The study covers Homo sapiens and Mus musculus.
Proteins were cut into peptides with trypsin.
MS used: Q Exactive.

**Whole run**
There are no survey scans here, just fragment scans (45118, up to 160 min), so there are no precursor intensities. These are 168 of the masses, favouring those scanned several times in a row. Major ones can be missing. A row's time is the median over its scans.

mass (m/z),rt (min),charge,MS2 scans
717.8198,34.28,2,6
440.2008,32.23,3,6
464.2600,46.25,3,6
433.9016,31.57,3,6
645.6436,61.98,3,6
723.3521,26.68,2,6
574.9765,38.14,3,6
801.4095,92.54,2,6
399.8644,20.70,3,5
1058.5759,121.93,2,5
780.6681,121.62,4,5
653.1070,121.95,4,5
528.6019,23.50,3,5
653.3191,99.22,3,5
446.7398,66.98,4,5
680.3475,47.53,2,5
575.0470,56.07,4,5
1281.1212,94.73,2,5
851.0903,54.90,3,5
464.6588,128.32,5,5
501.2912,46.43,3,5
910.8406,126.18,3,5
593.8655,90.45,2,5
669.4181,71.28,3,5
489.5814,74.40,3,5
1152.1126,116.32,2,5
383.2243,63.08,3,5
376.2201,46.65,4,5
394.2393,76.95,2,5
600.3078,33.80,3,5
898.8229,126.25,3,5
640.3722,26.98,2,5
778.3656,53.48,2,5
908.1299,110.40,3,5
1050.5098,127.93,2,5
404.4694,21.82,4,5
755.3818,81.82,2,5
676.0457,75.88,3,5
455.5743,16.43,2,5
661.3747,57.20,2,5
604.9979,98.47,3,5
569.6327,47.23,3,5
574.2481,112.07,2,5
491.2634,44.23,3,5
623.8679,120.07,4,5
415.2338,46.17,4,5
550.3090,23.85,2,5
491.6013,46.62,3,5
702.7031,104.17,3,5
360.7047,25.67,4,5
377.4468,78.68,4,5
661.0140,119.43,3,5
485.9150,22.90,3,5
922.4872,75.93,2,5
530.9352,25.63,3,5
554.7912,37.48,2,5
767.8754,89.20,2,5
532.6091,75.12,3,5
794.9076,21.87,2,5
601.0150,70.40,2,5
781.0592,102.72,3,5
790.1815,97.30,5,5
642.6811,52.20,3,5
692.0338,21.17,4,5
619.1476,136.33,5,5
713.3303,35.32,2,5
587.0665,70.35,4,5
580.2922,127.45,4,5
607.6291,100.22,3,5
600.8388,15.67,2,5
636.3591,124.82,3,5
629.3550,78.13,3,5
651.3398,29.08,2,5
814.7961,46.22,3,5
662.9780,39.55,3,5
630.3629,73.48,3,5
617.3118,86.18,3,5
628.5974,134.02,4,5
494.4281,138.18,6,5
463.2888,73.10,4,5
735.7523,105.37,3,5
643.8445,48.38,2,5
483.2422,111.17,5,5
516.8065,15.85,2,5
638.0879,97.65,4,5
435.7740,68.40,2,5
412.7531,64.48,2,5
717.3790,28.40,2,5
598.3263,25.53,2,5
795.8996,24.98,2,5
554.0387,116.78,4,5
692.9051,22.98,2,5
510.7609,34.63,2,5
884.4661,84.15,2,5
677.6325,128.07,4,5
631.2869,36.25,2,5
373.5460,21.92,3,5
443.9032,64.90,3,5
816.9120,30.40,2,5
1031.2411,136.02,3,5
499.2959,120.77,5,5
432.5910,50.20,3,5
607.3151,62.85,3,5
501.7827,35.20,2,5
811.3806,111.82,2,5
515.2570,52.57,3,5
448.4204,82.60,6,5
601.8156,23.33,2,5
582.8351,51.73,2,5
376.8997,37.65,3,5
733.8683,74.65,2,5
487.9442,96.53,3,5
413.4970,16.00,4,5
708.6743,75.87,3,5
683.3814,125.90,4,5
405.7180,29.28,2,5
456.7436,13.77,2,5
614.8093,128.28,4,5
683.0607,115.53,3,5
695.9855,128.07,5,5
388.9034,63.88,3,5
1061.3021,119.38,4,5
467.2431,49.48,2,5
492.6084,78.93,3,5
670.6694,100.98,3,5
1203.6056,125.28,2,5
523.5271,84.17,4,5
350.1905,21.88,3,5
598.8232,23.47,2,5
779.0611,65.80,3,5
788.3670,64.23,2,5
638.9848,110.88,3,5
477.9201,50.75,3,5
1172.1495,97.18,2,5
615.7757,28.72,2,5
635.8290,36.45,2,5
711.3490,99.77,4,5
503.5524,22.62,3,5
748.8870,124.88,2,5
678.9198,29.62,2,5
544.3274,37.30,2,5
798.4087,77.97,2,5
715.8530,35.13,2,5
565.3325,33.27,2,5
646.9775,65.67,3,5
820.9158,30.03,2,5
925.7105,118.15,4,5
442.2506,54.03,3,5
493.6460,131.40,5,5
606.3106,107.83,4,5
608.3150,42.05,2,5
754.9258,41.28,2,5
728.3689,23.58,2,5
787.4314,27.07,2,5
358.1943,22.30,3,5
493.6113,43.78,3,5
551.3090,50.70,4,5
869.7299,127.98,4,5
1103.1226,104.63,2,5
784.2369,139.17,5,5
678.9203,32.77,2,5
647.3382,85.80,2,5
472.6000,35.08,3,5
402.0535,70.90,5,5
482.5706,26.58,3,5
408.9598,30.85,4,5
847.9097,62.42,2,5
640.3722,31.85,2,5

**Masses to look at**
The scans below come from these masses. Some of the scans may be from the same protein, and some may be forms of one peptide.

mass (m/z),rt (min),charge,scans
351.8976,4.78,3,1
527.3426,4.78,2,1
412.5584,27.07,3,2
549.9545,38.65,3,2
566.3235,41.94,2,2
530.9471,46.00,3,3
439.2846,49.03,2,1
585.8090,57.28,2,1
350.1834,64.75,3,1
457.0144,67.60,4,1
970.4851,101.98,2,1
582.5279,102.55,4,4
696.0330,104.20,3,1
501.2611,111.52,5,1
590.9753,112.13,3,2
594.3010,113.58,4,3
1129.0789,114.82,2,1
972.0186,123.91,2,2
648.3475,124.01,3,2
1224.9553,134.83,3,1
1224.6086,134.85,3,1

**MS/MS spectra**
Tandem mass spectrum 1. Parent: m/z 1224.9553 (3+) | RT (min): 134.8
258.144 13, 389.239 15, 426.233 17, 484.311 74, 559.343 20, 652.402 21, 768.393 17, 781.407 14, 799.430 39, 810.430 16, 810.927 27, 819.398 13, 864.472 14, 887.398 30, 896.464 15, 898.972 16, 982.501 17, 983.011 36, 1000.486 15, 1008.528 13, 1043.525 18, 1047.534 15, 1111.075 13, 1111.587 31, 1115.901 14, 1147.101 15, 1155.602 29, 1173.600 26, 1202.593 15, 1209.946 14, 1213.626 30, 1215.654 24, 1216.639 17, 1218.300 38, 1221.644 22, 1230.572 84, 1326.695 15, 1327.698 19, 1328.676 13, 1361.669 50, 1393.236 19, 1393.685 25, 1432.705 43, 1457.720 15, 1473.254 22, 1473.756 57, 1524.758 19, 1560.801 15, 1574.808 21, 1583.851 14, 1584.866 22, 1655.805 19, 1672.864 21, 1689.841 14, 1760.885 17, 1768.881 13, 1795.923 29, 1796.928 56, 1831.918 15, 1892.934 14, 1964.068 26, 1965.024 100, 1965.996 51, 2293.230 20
Peak annotations: 258.144 -> y2-H2O, 389.239 -> y3, 426.233 -> PQSI internal, 484.311 -> y4-H2O, 559.343 -> y5, 819.398 -> b14-H2O^2, 887.398 -> b7, 982.501 -> b18-H2O^2, 1000.486 -> b8, 1008.528 -> y20^2, 1173.600 -> y11, 1230.572 -> b10, 1361.669 -> y13, 1432.705 -> y14, 1560.801 -> y15, 1655.805 -> b14, 1689.841 -> y16, 1760.885 -> y17, 1768.881 -> b15, 1831.918 -> y18, 1892.934 -> b17-H2O
Interpretation: VWSRNEDITEPQSILAAAEKAGMSAEQAQGLLEK at M+2
Match confidence: probable, 90%

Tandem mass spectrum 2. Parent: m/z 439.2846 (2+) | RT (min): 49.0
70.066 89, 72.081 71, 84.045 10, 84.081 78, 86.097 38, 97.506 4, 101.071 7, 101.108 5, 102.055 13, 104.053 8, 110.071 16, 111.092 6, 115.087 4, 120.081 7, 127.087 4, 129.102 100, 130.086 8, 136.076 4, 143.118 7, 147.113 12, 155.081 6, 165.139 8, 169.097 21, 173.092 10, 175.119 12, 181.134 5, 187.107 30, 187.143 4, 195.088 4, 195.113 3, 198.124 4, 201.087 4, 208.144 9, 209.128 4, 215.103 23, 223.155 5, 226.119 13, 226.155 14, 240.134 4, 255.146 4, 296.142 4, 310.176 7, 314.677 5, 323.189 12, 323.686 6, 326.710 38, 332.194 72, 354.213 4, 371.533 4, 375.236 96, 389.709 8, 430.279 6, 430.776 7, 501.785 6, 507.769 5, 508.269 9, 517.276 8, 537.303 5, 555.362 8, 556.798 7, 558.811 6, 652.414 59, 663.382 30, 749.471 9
Peak annotations: 70.066 -> Imm-P, 84.081 -> Imm-K-NH3, 86.097 -> Imm-L/I, 101.108 -> a1, 175.119 -> y1, 208.144 -> b2-H2O, 209.128 -> b2-NH3, 226.155 -> b2, 255.146 -> y2-NH3, 326.710 -> y6^2, 375.236 -> y7^2, 430.279 -> prec-H2O^2, 555.362 -> y5, 652.414 -> y6, 749.471 -> y7
Interpretation: KPPGLLPR
Match confidence: probable, 90%

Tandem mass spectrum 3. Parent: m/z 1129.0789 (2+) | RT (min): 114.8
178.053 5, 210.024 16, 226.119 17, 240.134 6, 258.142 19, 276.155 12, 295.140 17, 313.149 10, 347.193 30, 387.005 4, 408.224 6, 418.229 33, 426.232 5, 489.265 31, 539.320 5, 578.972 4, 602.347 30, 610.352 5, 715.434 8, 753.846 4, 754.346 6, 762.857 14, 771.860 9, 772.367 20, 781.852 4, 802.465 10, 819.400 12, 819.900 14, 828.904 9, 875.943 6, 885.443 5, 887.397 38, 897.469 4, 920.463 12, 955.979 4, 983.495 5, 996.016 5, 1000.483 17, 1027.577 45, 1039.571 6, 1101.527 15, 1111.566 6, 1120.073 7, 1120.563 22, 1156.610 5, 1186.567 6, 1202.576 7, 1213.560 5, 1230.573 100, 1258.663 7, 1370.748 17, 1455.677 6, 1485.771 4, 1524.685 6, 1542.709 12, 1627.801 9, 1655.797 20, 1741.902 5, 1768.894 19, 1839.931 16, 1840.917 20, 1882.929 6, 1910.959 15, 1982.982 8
Peak annotations: 226.119 -> PQ internal, 258.142 -> y2-H2O, 276.155 -> y2, 295.140 -> PQS-H2O internal, 313.149 -> PQS internal, 347.193 -> y3, 418.229 -> y4, 426.232 -> PQSI internal, 489.265 -> y5, 539.320 -> PQSIL internal, 602.347 -> y6, 610.352 -> PQSILA internal, 715.434 -> y7, 762.857 -> b13-H2O^2, 771.860 -> b13^2, 772.367 -> b6, 802.465 -> y8, 819.400 -> b14-H2O^2, 819.900 -> b14-NH3^2, 875.943 -> b15-H2O^2, 887.397 -> b7, 920.463 -> b16^2, 955.979 -> b17^2, 1000.483 -> b8, 1027.577 -> y10, 1101.527 -> b9, 1120.073 -> prec-H2O^2, 1120.563 -> prec-NH3^2, 1156.610 -> y11, 1202.576 -> a10, 1213.560 -> b10-NH3, 1230.573 -> b10, 1370.748 -> y13, 1455.677 -> b12, 1485.771 -> y14, 1524.685 -> b13-H2O, 1542.709 -> b13, 1627.801 -> a14, 1655.797 -> b14, 1768.894 -> b15, 1839.931 -> b16, 1910.959 -> b17
Interpretation: VWSRNEDITEPQSILAAAEK
Match confidence: secure, 99%

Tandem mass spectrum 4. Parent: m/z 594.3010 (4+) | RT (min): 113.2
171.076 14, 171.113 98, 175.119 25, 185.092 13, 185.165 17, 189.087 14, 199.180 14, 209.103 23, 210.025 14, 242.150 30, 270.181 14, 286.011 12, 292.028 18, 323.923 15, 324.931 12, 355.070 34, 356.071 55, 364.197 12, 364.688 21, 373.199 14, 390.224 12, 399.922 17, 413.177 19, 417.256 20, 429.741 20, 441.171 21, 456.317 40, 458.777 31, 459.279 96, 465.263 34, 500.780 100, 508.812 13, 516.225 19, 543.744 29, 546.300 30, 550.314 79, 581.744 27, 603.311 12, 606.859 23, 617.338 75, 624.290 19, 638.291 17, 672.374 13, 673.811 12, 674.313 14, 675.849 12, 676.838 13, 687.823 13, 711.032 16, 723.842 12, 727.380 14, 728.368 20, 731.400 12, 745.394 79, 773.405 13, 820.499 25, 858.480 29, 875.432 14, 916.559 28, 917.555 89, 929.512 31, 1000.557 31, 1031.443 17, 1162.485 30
Peak annotations: 171.076 -> b2-H2O, 171.113 -> VA internal, 175.119 -> y1, 189.087 -> b2, 242.150 -> IQ internal, 364.197 -> y6-H2O^2, 364.688 -> y6-NH3^2, 373.199 -> y6^2, 413.177 -> a4, 417.256 -> y3, 429.741 -> y7^2, 441.171 -> b4, 465.263 -> y8^2, 500.780 -> y9^2, 516.225 -> b9^2, 546.300 -> y4, 550.314 -> y10^2, 581.744 -> b10^2, 606.859 -> y11^2, 617.338 -> y5, 638.291 -> b11^2, 672.374 -> y12^2, 687.823 -> b12^2, 727.380 -> y6-H2O, 728.368 -> y6-NH3, 745.394 -> y6, 773.405 -> y14^2, 858.480 -> y7, 929.512 -> y8, 1000.557 -> y9, 1031.443 -> b9, 1162.485 -> b10
Interpretation: STDHPKYSDMIVAAIQAEKNR
Match confidence: secure, 99%

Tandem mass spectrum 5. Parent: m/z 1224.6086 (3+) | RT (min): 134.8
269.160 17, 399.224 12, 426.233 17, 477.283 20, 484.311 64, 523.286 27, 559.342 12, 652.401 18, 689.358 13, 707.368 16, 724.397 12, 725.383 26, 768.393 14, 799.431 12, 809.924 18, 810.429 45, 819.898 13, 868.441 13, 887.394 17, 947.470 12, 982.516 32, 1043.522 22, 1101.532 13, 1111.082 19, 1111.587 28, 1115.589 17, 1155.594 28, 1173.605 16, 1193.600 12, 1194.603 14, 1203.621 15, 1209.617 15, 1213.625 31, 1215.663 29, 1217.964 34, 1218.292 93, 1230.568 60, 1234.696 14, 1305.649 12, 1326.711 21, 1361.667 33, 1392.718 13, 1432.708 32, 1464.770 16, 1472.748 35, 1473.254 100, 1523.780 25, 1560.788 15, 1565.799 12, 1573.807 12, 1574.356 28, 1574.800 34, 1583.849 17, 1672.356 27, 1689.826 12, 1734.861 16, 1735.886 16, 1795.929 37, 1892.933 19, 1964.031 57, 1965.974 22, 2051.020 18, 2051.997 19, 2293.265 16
Peak annotations: 426.233 -> PQSI internal, 484.311 -> y4-H2O, 559.342 -> y5, 887.394 -> b7, 947.470 -> b17-NH3^2, 1101.532 -> b9, 1155.594 -> b21^2, 1173.605 -> y11, 1230.568 -> b10, 1361.667 -> y13, 1392.718 -> y27^2, 1432.708 -> y14, 1560.788 -> y15, 1689.826 -> y16, 1892.933 -> b17-H2O
Interpretation: VWSRNEDITEPQSILAAAEKAGMSAEQAQGLLEK at M+1
Match confidence: favoured, 75%
Also possible: VWSRNEDITEPQ[Deamidated]SILAAAEKAGMSAEQAQGLLEK [outside chance, 10%]
A deamidated peptide is hard to tell from a heavier isotope of the unmodified one.

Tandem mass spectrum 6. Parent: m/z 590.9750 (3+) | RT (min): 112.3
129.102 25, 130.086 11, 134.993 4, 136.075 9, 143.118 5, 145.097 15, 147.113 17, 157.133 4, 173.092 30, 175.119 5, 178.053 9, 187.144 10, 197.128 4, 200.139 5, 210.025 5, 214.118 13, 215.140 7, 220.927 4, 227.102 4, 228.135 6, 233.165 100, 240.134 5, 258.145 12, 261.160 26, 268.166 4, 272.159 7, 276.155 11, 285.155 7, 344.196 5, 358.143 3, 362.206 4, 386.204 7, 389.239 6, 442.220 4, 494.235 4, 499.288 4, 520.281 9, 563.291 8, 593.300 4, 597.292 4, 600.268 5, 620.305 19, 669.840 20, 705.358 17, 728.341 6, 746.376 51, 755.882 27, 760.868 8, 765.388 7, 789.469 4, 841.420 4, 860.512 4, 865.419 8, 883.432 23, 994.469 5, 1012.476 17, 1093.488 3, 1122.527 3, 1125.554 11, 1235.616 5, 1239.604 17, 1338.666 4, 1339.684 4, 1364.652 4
Peak annotations: 129.102 -> y1-H2O, 130.086 -> y1-NH3, 145.097 -> TA-CO internal, 147.113 -> y1, 173.092 -> TA internal, 187.144 -> LT-CO internal, 197.128 -> LT-H2O internal, 200.139 -> NL-CO internal, 214.118 -> VN internal, 215.140 -> LT internal, 227.102 -> PE internal, 228.135 -> NL internal, 233.165 -> a2, 258.145 -> y2-H2O, 261.160 -> b2, 272.159 -> TAV internal, 276.155 -> y2, 285.155 -> AVN internal, 344.196 -> b3-H2O, 358.143 -> PEM internal, 362.206 -> b3, 386.204 -> TAVN internal, 389.239 -> y3, 442.220 -> y7^2, 494.235 -> NLEH internal, 520.281 -> y4, 600.268 -> PEMLE internal, 620.305 -> y10^2, 669.840 -> y11^2, 705.358 -> y12^2, 746.376 -> y6, 755.882 -> y13^2, 865.419 -> y7-H2O, 883.432 -> y7, 994.469 -> y8-H2O, 1012.476 -> y8, 1125.554 -> y9, 1239.604 -> y10, 1338.666 -> y11
Interpretation: FLTAVNLEHPEMLEK
Match confidence: secure, 99%

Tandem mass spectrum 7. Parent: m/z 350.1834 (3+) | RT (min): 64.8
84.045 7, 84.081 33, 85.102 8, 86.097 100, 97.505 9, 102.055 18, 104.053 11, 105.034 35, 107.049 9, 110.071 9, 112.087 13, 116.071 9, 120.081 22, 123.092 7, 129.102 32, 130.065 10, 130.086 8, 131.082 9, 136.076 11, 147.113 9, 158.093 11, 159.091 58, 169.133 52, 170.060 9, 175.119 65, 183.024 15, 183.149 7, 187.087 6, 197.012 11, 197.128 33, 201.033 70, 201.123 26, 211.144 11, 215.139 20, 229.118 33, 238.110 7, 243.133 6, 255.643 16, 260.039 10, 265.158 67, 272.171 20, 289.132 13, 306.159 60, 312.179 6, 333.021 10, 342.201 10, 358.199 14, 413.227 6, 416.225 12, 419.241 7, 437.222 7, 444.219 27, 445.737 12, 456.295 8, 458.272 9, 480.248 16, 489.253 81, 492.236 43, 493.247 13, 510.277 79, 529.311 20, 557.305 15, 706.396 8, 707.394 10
Peak annotations: 84.045 -> Imm-E-H2O, 86.097 -> Imm-L/I, 102.055 -> Imm-E, 104.053 -> Imm-M, 112.087 -> Imm-R-NH3, 131.082 -> a2, 158.093 -> b3^2, 159.091 -> Imm-W, 175.119 -> y1, 238.110 -> y3-NH3^2, 289.132 -> y2-NH3, 306.159 -> y2, 416.225 -> a4, 437.222 -> y6-NH3^2, 444.219 -> b4, 445.737 -> y6^2, 480.248 -> y7-H2O^2, 489.253 -> y7^2, 492.236 -> y3, 529.311 -> a5, 557.305 -> b5
Interpretation: ASRELWMR
Match confidence: secure, 99%

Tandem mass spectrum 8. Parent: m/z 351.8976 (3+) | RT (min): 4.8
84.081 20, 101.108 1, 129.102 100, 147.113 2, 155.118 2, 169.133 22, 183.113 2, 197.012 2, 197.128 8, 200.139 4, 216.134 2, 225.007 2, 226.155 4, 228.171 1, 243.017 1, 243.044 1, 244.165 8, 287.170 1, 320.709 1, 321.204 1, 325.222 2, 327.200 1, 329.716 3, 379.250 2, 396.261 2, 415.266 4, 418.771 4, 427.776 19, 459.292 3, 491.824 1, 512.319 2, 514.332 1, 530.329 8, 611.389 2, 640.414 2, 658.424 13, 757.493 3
Peak annotations: 84.081 -> Imm-K-NH3, 101.108 -> Imm-K, 129.102 -> y1-H2O, 147.113 -> y1, 183.113 -> b2-NH3, 200.139 -> b2, 226.155 -> y2-H2O, 244.165 -> y2, 287.170 -> KAS internal, 320.709 -> y6-H2O^2, 321.204 -> y6-NH3^2, 325.222 -> KPV internal, 329.716 -> y6^2, 379.250 -> y7^2, 396.261 -> b4, 415.266 -> KASK internal, 418.771 -> y8-H2O^2, 427.776 -> y8^2, 459.292 -> y4, 491.824 -> y9^2, 512.319 -> y5-H2O, 530.329 -> y5, 611.389 -> PVKASK internal, 640.414 -> y6-H2O, 658.424 -> y6, 757.493 -> y7
Interpretation: AKPVKASKPK
Match confidence: secure, 99%

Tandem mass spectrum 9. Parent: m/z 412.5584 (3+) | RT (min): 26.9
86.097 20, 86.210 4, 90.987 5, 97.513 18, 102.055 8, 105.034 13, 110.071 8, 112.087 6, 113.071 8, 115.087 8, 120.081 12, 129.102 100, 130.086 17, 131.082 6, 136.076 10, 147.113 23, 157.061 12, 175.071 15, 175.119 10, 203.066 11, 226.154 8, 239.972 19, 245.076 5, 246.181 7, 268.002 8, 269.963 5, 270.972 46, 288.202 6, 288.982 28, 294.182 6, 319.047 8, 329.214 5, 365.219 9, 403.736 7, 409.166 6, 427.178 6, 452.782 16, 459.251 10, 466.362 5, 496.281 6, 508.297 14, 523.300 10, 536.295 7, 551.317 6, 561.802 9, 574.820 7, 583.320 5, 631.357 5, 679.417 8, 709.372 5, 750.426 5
Peak annotations: 102.055 -> Imm-E, 120.081 -> Imm-F, 129.102 -> y1-H2O, 130.086 -> y1-NH3, 147.113 -> y1, 175.071 -> a2, 203.066 -> b2, 294.182 -> y2, 365.219 -> y3, 452.782 -> y8^2, 508.297 -> y9-H2O^2, 551.317 -> y5, 574.820 -> y10^2, 679.417 -> y6
Interpretation: SDEPKKSVAFK
Match confidence: secure, 99%

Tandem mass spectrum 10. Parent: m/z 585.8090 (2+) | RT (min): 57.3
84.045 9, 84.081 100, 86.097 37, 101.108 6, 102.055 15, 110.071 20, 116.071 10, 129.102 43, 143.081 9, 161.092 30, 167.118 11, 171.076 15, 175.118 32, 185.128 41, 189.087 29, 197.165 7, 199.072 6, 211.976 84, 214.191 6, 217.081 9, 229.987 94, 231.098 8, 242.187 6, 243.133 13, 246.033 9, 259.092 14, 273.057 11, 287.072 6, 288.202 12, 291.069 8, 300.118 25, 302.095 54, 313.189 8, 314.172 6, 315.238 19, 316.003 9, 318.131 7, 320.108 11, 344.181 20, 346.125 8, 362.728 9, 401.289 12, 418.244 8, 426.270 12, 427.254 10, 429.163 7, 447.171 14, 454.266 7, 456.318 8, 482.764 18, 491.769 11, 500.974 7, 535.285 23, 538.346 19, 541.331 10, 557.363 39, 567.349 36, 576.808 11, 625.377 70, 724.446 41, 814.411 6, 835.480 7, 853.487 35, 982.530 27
Peak annotations: 84.045 -> Imm-E-H2O, 86.097 -> Imm-L/I, 102.055 -> Imm-E, 110.071 -> Imm-H, 161.092 -> a2, 171.076 -> b2-H2O, 175.118 -> y1, 189.087 -> b2, 199.072 -> SE-H2O internal, 217.081 -> SE internal, 231.098 -> EE-CO internal, 259.092 -> EE internal, 288.202 -> y2, 300.118 -> b3-H2O, 313.189 -> y5^2, 318.131 -> b3, 346.125 -> SEE internal, 362.728 -> y6^2, 401.289 -> y3, 418.244 -> y7-H2O^2, 429.163 -> b4-H2O, 447.171 -> b4, 482.764 -> y8-H2O^2, 491.769 -> y8^2, 535.285 -> y9^2, 538.346 -> y4, 576.808 -> prec-H2O^2, 625.377 -> y5, 724.446 -> y6, 835.480 -> y7-H2O, 853.487 -> y7, 982.530 -> y8
Interpretation: TSEEVSHILR
Match confidence: secure, 99%

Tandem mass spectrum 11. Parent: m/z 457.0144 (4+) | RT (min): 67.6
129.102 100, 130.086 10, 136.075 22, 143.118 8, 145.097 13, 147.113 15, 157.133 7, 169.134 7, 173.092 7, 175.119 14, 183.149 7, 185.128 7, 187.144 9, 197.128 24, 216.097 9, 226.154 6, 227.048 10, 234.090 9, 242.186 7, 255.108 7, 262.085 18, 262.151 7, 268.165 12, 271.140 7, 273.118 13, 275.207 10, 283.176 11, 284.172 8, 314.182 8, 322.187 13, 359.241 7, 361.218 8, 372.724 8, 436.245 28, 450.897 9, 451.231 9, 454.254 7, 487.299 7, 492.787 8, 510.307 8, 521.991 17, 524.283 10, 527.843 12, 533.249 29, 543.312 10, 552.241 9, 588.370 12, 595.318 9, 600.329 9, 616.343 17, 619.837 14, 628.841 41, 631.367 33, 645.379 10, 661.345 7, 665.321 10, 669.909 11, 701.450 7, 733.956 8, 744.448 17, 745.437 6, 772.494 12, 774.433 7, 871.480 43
Peak annotations: 129.102 -> y1-H2O, 130.086 -> y1-NH3, 147.113 -> y1, 234.090 -> a2, 262.085 -> b2, 275.207 -> y2, 521.991 -> y15^3, 588.370 -> y5, 669.909 -> y13^2, 701.450 -> y6, 733.956 -> y14^2, 772.494 -> y7
Interpretation: TC[Carbamidomethyl]PKGLNPGKAIAEIKK
Match confidence: secure, 99%

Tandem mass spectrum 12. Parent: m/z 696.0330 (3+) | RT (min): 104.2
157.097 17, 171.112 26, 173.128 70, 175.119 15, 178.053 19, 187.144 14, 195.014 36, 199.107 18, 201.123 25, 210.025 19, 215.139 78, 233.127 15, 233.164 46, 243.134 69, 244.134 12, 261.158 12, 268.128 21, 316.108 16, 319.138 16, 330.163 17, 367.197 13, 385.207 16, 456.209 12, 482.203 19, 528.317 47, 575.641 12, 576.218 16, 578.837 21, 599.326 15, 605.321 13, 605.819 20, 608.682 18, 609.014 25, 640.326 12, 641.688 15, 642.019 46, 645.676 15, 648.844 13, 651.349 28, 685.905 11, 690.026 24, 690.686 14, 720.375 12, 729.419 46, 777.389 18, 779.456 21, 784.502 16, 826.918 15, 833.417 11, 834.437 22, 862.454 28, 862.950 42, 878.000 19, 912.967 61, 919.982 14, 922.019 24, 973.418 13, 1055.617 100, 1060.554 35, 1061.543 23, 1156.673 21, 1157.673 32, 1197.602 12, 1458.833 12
Peak annotations: 175.119 -> y1, 233.164 -> a2, 261.158 -> b2, 690.026 -> prec-NH3^3, 720.375 -> y12^2, 777.389 -> y13^2, 826.918 -> y14^2, 834.437 -> y7, 862.454 -> y15^2, 862.950 -> y15^2 M+1, 912.967 -> y16^2, 1060.554 -> y9, 1197.602 -> y10
Interpretation: FLTAVNLEHPEMLEKASR at M+1
Match confidence: secure, 99%

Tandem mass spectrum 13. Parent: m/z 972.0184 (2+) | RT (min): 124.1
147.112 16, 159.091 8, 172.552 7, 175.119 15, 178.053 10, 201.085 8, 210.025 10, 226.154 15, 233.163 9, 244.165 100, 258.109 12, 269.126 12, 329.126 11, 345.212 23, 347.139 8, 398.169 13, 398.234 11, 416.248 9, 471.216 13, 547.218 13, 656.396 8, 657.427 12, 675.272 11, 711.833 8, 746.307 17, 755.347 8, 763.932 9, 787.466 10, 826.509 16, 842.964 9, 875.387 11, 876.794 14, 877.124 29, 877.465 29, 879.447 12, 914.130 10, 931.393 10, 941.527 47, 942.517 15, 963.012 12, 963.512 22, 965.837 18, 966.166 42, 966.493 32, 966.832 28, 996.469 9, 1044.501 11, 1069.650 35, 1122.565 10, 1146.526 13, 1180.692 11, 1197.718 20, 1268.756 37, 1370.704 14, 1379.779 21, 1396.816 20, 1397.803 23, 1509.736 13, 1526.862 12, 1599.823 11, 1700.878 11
Peak annotations: 147.112 -> y1, 201.085 -> AE internal, 226.154 -> y2-H2O, 244.165 -> y2, 258.109 -> EQ internal, 329.126 -> b4-H2O, 345.212 -> y3, 347.139 -> b4, 398.234 -> y4-H2O, 416.248 -> y4, 547.218 -> b6, 657.427 -> y6, 675.272 -> b7, 746.307 -> b8, 931.393 -> b10, 963.012 -> prec-H2O^2, 963.512 -> prec-NH3^2, 1069.650 -> y10, 1180.692 -> y11-NH3, 1197.718 -> y11, 1268.756 -> y12, 1379.779 -> y13-NH3, 1396.816 -> y13
Interpretation: AGMSAEQAQGLLEKIATPK
Match confidence: secure, 99%

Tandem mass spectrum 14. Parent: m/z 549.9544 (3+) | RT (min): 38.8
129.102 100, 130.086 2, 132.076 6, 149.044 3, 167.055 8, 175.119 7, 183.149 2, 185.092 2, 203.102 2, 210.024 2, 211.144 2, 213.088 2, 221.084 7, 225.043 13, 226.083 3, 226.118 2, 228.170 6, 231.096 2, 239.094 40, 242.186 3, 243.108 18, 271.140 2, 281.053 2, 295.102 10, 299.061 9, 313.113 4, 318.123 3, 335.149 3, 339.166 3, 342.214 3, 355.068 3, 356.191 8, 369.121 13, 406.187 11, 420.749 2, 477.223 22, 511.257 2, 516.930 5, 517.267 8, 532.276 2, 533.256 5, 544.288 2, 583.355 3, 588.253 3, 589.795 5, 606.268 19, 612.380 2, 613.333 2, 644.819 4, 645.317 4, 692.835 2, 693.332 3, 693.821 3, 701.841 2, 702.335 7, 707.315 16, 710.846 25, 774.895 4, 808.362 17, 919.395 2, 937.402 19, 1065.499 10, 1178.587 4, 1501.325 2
Peak annotations: 175.119 -> y1, 185.092 -> TT-H2O internal, 203.102 -> TT internal, 211.144 -> b2-NH3, 213.088 -> ET-H2O internal, 228.170 -> b2, 231.096 -> ET internal, 242.186 -> LK internal, 243.108 -> NQ internal, 318.123 -> y2-NH3, 335.149 -> y2, 342.214 -> b3, 356.191 -> NQL internal, 406.187 -> y3, 420.749 -> b7^2, 477.223 -> y4, 516.930 -> y13^3, 517.267 -> y13^3 M+1, 533.256 -> y9^2, 583.355 -> b5, 588.253 -> y5-H2O, 589.795 -> y10^2, 606.268 -> y5, 613.333 -> b11-NH3^2, 644.819 -> y11-H2O^2, 645.317 -> y11-NH3^2, 701.841 -> y12-H2O^2, 702.335 -> y12-NH3^2, 707.315 -> y6, 710.846 -> y12^2, 774.895 -> y13^2, 808.362 -> y7, 919.395 -> y8-H2O, 937.402 -> y8, 1065.499 -> y9, 1178.587 -> y10
Interpretation: VKNQLKETTEAAC[Carbamidomethyl]R
Match confidence: secure, 99%

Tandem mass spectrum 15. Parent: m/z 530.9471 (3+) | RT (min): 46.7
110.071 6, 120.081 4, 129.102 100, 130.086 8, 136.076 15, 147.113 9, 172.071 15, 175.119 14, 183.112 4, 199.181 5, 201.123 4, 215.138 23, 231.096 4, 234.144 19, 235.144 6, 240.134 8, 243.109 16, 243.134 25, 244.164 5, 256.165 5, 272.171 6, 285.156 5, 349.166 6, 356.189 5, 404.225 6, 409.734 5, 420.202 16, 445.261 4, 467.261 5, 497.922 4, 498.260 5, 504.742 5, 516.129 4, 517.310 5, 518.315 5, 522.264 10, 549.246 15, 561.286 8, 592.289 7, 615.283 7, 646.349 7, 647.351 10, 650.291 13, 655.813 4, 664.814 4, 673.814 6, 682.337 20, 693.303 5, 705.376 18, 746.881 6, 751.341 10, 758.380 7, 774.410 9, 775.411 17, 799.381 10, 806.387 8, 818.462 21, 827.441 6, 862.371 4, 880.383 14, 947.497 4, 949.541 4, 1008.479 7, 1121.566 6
Compared with scan 14, this peptide measures about 57.02 Da lighter. Shared peaks include scan 14's y1. Shifted by that mass: scan 14's y3 to 349.166, y4 to 420.202, y5 to 549.246, y6 to 650.291, y7 to 751.341.
Peak annotations: 175.119 -> y1, 349.166 -> y3, 420.202 -> y4, 497.922 -> y13^3, 498.260 -> y13^3 M+1, 504.742 -> y9^2, 549.246 -> y5, 561.286 -> y10^2, 650.291 -> y6, 682.337 -> y12^2, 751.341 -> y7, 862.371 -> y8-H2O, 880.383 -> y8, 1008.479 -> y9, 1121.566 -> y10
Interpretation: VKNQLKETTEAACR
Match confidence: secure, 99%

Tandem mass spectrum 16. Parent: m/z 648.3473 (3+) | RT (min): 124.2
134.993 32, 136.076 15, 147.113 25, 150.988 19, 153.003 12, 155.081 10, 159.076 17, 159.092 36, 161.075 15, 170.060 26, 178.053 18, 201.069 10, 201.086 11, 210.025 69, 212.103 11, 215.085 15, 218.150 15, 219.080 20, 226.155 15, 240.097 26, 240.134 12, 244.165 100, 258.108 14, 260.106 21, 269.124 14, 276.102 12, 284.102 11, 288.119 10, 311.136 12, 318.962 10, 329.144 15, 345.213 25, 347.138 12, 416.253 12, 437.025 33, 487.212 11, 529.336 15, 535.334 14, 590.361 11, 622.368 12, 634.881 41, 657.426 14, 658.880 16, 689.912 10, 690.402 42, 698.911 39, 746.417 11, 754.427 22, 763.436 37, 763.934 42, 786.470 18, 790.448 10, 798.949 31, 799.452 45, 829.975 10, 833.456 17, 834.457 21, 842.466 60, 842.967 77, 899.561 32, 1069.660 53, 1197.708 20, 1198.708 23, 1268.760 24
The same neutral mass as scan 13, in a different charge state and at about the same time. Shared peaks include scan 13's y1, y2, y3, y4, y6, y10, y11 and y12.
Peak annotations: 147.113 -> y1, 159.076 -> SA internal, 201.069 -> MS-H2O internal, 201.086 -> AE internal, 219.080 -> MS internal, 226.155 -> y2-H2O, 240.097 -> EQ-H2O internal, 244.165 -> y2, 258.108 -> EQ internal, 260.106 -> b3, 276.102 -> GMS internal, 288.119 -> SAE internal, 311.136 -> AEQ-H2O internal, 329.144 -> AEQ internal, 345.213 -> y3, 347.138 -> b4, 416.253 -> y4, 529.336 -> y5, 535.334 -> y10^2, 590.361 -> y11-H2O^2, 634.881 -> y12^2, 657.426 -> y6, 689.912 -> y13-H2O^2, 690.402 -> y13-NH3^2, 698.911 -> y13^2, 754.427 -> y14-H2O^2, 763.436 -> y14^2, 763.934 -> y14^2 M+1, 786.470 -> y7, 798.949 -> y15^2, 799.452 -> y15^2 M+1, 833.456 -> y16-H2O^2, 842.466 -> y16^2, 842.967 -> y16^2 M+1, 899.561 -> y8, 1069.660 -> y10, 1197.708 -> y11, 1198.708 -> y11 M+1, 1268.760 -> y12
Interpretation: AGMSAEQAQGLLEKIATPK
Match confidence: secure, 99%

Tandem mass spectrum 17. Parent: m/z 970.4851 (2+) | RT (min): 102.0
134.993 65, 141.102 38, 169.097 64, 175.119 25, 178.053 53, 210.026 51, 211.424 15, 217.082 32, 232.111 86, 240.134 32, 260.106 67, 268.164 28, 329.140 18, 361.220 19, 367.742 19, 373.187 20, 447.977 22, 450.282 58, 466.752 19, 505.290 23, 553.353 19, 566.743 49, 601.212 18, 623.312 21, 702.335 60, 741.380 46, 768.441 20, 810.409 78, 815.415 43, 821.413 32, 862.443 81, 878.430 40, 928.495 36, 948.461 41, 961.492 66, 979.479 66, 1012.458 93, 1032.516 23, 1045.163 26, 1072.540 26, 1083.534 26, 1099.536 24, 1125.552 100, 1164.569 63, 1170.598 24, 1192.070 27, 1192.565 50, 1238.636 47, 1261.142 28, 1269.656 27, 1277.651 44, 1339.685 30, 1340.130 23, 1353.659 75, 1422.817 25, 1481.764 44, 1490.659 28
Peak annotations: 217.082 -> b2, 450.282 -> y3, 702.335 -> b6, 741.380 -> y13^2, 810.409 -> y7, 815.415 -> b7, 862.443 -> y15^2, 928.495 -> b8, 1012.458 -> y9, 1125.552 -> y10, 1238.636 -> y11, 1353.659 -> y12, 1481.764 -> y13
Interpretation: TDLEKDIISDTSGDFRK
Match confidence: secure, 99%

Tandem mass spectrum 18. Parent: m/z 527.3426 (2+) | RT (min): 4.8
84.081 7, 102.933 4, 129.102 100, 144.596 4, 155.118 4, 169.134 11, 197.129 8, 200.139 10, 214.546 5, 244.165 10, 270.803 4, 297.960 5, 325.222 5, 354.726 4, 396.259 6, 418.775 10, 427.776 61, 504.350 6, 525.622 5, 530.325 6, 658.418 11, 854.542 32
The same neutral mass as scan 8, in a different charge state and at about the same time. Shared peaks include scan 8's b2, b4, y2, y5, y6 and y8^2.
Peak annotations: 84.081 -> Imm-K-NH3, 129.102 -> y1-H2O, 169.134 -> PV-CO internal, 197.129 -> PV internal, 200.139 -> b2, 244.165 -> y2, 325.222 -> KPV internal, 396.259 -> b4, 418.775 -> y8-H2O^2, 427.776 -> y8^2, 530.325 -> y5, 658.418 -> y6, 854.542 -> y8
Interpretation: AKPVKASKPK
Match confidence: probable, 90%

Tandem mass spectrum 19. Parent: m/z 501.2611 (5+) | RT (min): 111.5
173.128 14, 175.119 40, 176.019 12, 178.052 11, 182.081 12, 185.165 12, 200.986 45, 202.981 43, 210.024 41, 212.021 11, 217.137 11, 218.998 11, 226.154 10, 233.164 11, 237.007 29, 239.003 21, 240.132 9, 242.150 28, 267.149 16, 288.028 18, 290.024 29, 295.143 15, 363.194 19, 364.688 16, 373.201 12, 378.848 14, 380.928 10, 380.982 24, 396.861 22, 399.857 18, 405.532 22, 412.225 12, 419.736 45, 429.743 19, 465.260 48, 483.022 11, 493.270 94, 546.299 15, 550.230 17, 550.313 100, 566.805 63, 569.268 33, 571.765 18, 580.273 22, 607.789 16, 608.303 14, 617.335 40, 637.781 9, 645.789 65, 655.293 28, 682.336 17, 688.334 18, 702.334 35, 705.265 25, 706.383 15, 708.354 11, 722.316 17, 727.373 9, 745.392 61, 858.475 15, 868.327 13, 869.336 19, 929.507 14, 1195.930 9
Relative to scan 4, this peptide measures about 128.09 Da heavier. The peaks in common include scan 4's y5, y6, y6^2, y7, y7^2, y8, y8^2 and y10^2. Shifted by that mass, divided by the ion's charge: that scan's b4 to 569.268 (b5 here), b9^2 to 580.273 (b10^2 here), b10^2 to 645.789 (b11^2 here), b11^2 to 702.334 (b12^2 here).
Peak annotations: 175.119 -> y1, 242.150 -> VAA internal, 364.688 -> y6-NH3^2, 373.201 -> y6^2, 429.743 -> y7^2, 465.260 -> y8^2, 546.299 -> y4, 550.313 -> y10^2, 569.268 -> b5, 571.765 -> b10-NH3^2, 580.273 -> b10^2, 617.335 -> y5, 645.789 -> b11^2, 702.334 -> b12^2, 722.316 -> PKYSDM internal, 727.373 -> y6-H2O, 745.392 -> y6, 858.475 -> y7, 929.507 -> y8
Interpretation: KSTDHPKYSDMIVAAIQAEKNR
Match confidence: probable, 90%

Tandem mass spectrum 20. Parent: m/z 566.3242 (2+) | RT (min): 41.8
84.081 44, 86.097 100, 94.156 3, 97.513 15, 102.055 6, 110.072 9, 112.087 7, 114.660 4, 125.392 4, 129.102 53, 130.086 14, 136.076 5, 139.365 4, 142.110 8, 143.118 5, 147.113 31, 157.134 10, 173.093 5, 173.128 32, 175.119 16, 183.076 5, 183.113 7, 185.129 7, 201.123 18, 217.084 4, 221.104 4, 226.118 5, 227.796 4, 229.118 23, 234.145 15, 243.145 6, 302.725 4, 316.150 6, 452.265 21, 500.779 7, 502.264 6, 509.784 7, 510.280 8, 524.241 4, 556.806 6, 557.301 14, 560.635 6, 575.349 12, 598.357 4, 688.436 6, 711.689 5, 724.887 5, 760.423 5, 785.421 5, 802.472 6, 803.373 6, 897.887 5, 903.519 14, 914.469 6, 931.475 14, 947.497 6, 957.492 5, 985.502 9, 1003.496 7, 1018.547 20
Peak annotations: 84.081 -> Imm-K-NH3, 86.097 -> Imm-L/I, 129.102 -> y1-H2O, 130.086 -> y1-NH3, 147.113 -> y1, 201.123 -> a2, 217.084 -> DT internal, 229.118 -> b2, 234.145 -> y2, 243.145 -> NK internal, 452.265 -> y8^2, 500.779 -> y9-H2O^2, 509.784 -> y9^2, 557.301 -> b5, 575.349 -> y5, 688.436 -> y6, 802.472 -> y7, 903.519 -> y8, 1018.547 -> y9
Interpretation: IDTNLNKVSK
Match confidence: secure, 99%

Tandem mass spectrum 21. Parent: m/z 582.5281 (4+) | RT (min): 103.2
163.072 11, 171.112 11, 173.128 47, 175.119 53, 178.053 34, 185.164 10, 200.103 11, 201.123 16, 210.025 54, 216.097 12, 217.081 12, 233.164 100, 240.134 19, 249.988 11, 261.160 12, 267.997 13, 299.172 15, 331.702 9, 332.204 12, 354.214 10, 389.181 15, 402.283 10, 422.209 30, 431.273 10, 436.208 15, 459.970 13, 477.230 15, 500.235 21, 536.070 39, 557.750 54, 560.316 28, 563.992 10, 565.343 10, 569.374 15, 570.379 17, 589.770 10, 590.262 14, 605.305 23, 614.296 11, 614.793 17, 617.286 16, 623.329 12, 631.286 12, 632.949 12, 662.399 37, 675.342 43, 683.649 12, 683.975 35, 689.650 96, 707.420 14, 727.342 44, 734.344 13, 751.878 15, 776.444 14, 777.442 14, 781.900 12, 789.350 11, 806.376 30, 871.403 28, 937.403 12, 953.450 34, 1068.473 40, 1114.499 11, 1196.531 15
Peak annotations: 175.119 -> y1, 233.164 -> a2, 261.160 -> b2, 431.273 -> b4, 477.230 -> y7^2, 560.316 -> y4, 589.770 -> y9-H2O^2, 590.262 -> y9-NH3^2, 632.949 -> b15^3, 675.342 -> y5, 689.650 -> y16^3, 727.342 -> y17^3, 806.376 -> y6, 953.450 -> y7, 1068.473 -> y8, 1196.531 -> y9
Interpretation: FLGLYRDEHQDFMDEQKR
Match confidence: secure, 99%
Looks chimeric with: VAQILKEPKVAASVLNPYVKR (4+, m/z 581.60): 171.112 -> b2, 299.172 -> b3, 402.283 -> y3, 565.343 -> y4, 662.399 -> y5, 776.444 -> y6

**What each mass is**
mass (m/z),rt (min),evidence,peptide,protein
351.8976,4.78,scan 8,AKPVKASKPK,H1-0
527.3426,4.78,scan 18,AKPVKASKPK,H1-0
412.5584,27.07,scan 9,SDEPKKSVAFK,H1-0
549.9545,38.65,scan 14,VKNQLKETTEAAC[Carbamidomethyl]R,GSTK1
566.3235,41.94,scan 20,IDTNLNKVSK,SDHB
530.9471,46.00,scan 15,VKNQLKETTEAACR,GSTK1
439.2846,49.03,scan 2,KPPGLLPR,GSTK1
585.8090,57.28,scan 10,TSEEVSHILR,D2HGDH
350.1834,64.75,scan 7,ASRELWMR,GSTK1
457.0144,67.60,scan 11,TC[Carbamidomethyl]PKGLNPGKAIAEIKK,SDHB
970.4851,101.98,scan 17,TDLEKDIISDTSGDFRK,ANXA2 (or a close relative)
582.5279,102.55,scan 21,FLGLYRDEHQDFMDEQKR,MRPS33
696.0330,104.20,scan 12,FLTAVNLEHPEMLEKASR at M+1,GSTK1
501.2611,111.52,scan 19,KSTDHPKYSDMIVAAIQAEKNR,H1-0
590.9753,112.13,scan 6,FLTAVNLEHPEMLEK,GSTK1
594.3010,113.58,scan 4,STDHPKYSDMIVAAIQAEKNR,H1-0
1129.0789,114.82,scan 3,VWSRNEDITEPQSILAAAEK,GSTK1
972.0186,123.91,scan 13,AGMSAEQAQGLLEKIATPK,GSTK1
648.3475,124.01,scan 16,AGMSAEQAQGLLEKIATPK,GSTK1
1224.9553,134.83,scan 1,VWSRNEDITEPQSILAAAEKAGMSAEQAQGLLEK at M+2,GSTK1
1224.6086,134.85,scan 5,VWSRNEDITEPQSILAAAEKAGMSAEQAQGLLEK at M+1 (uncertain),GSTK1

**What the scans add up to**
- Scans 1, 2, 3, 5, 6, 7, 12, 13, 14, 15 and 16: 8 peptides of Glutathione S-transferase kappa 1 (GSTK1, Q9Y2Q3). These scans cover residues 54-61 and 102-177 of its 226 residues.
- Scans 4, 8, 9, 18 and 19: 4 peptides of Histone H1.0 (H1-0, P07305). These scans cover residues 21-42, 98-108 and 165-174 of its 194 residues.
- Scans 11 and 20: 2 peptides of Succinate dehydrogenase [ubiquinone] iron-sulfur subunit, mitochondrial (SDHB, P21912). These scans cover residues 117-126 and 252-268 of its 280 residues.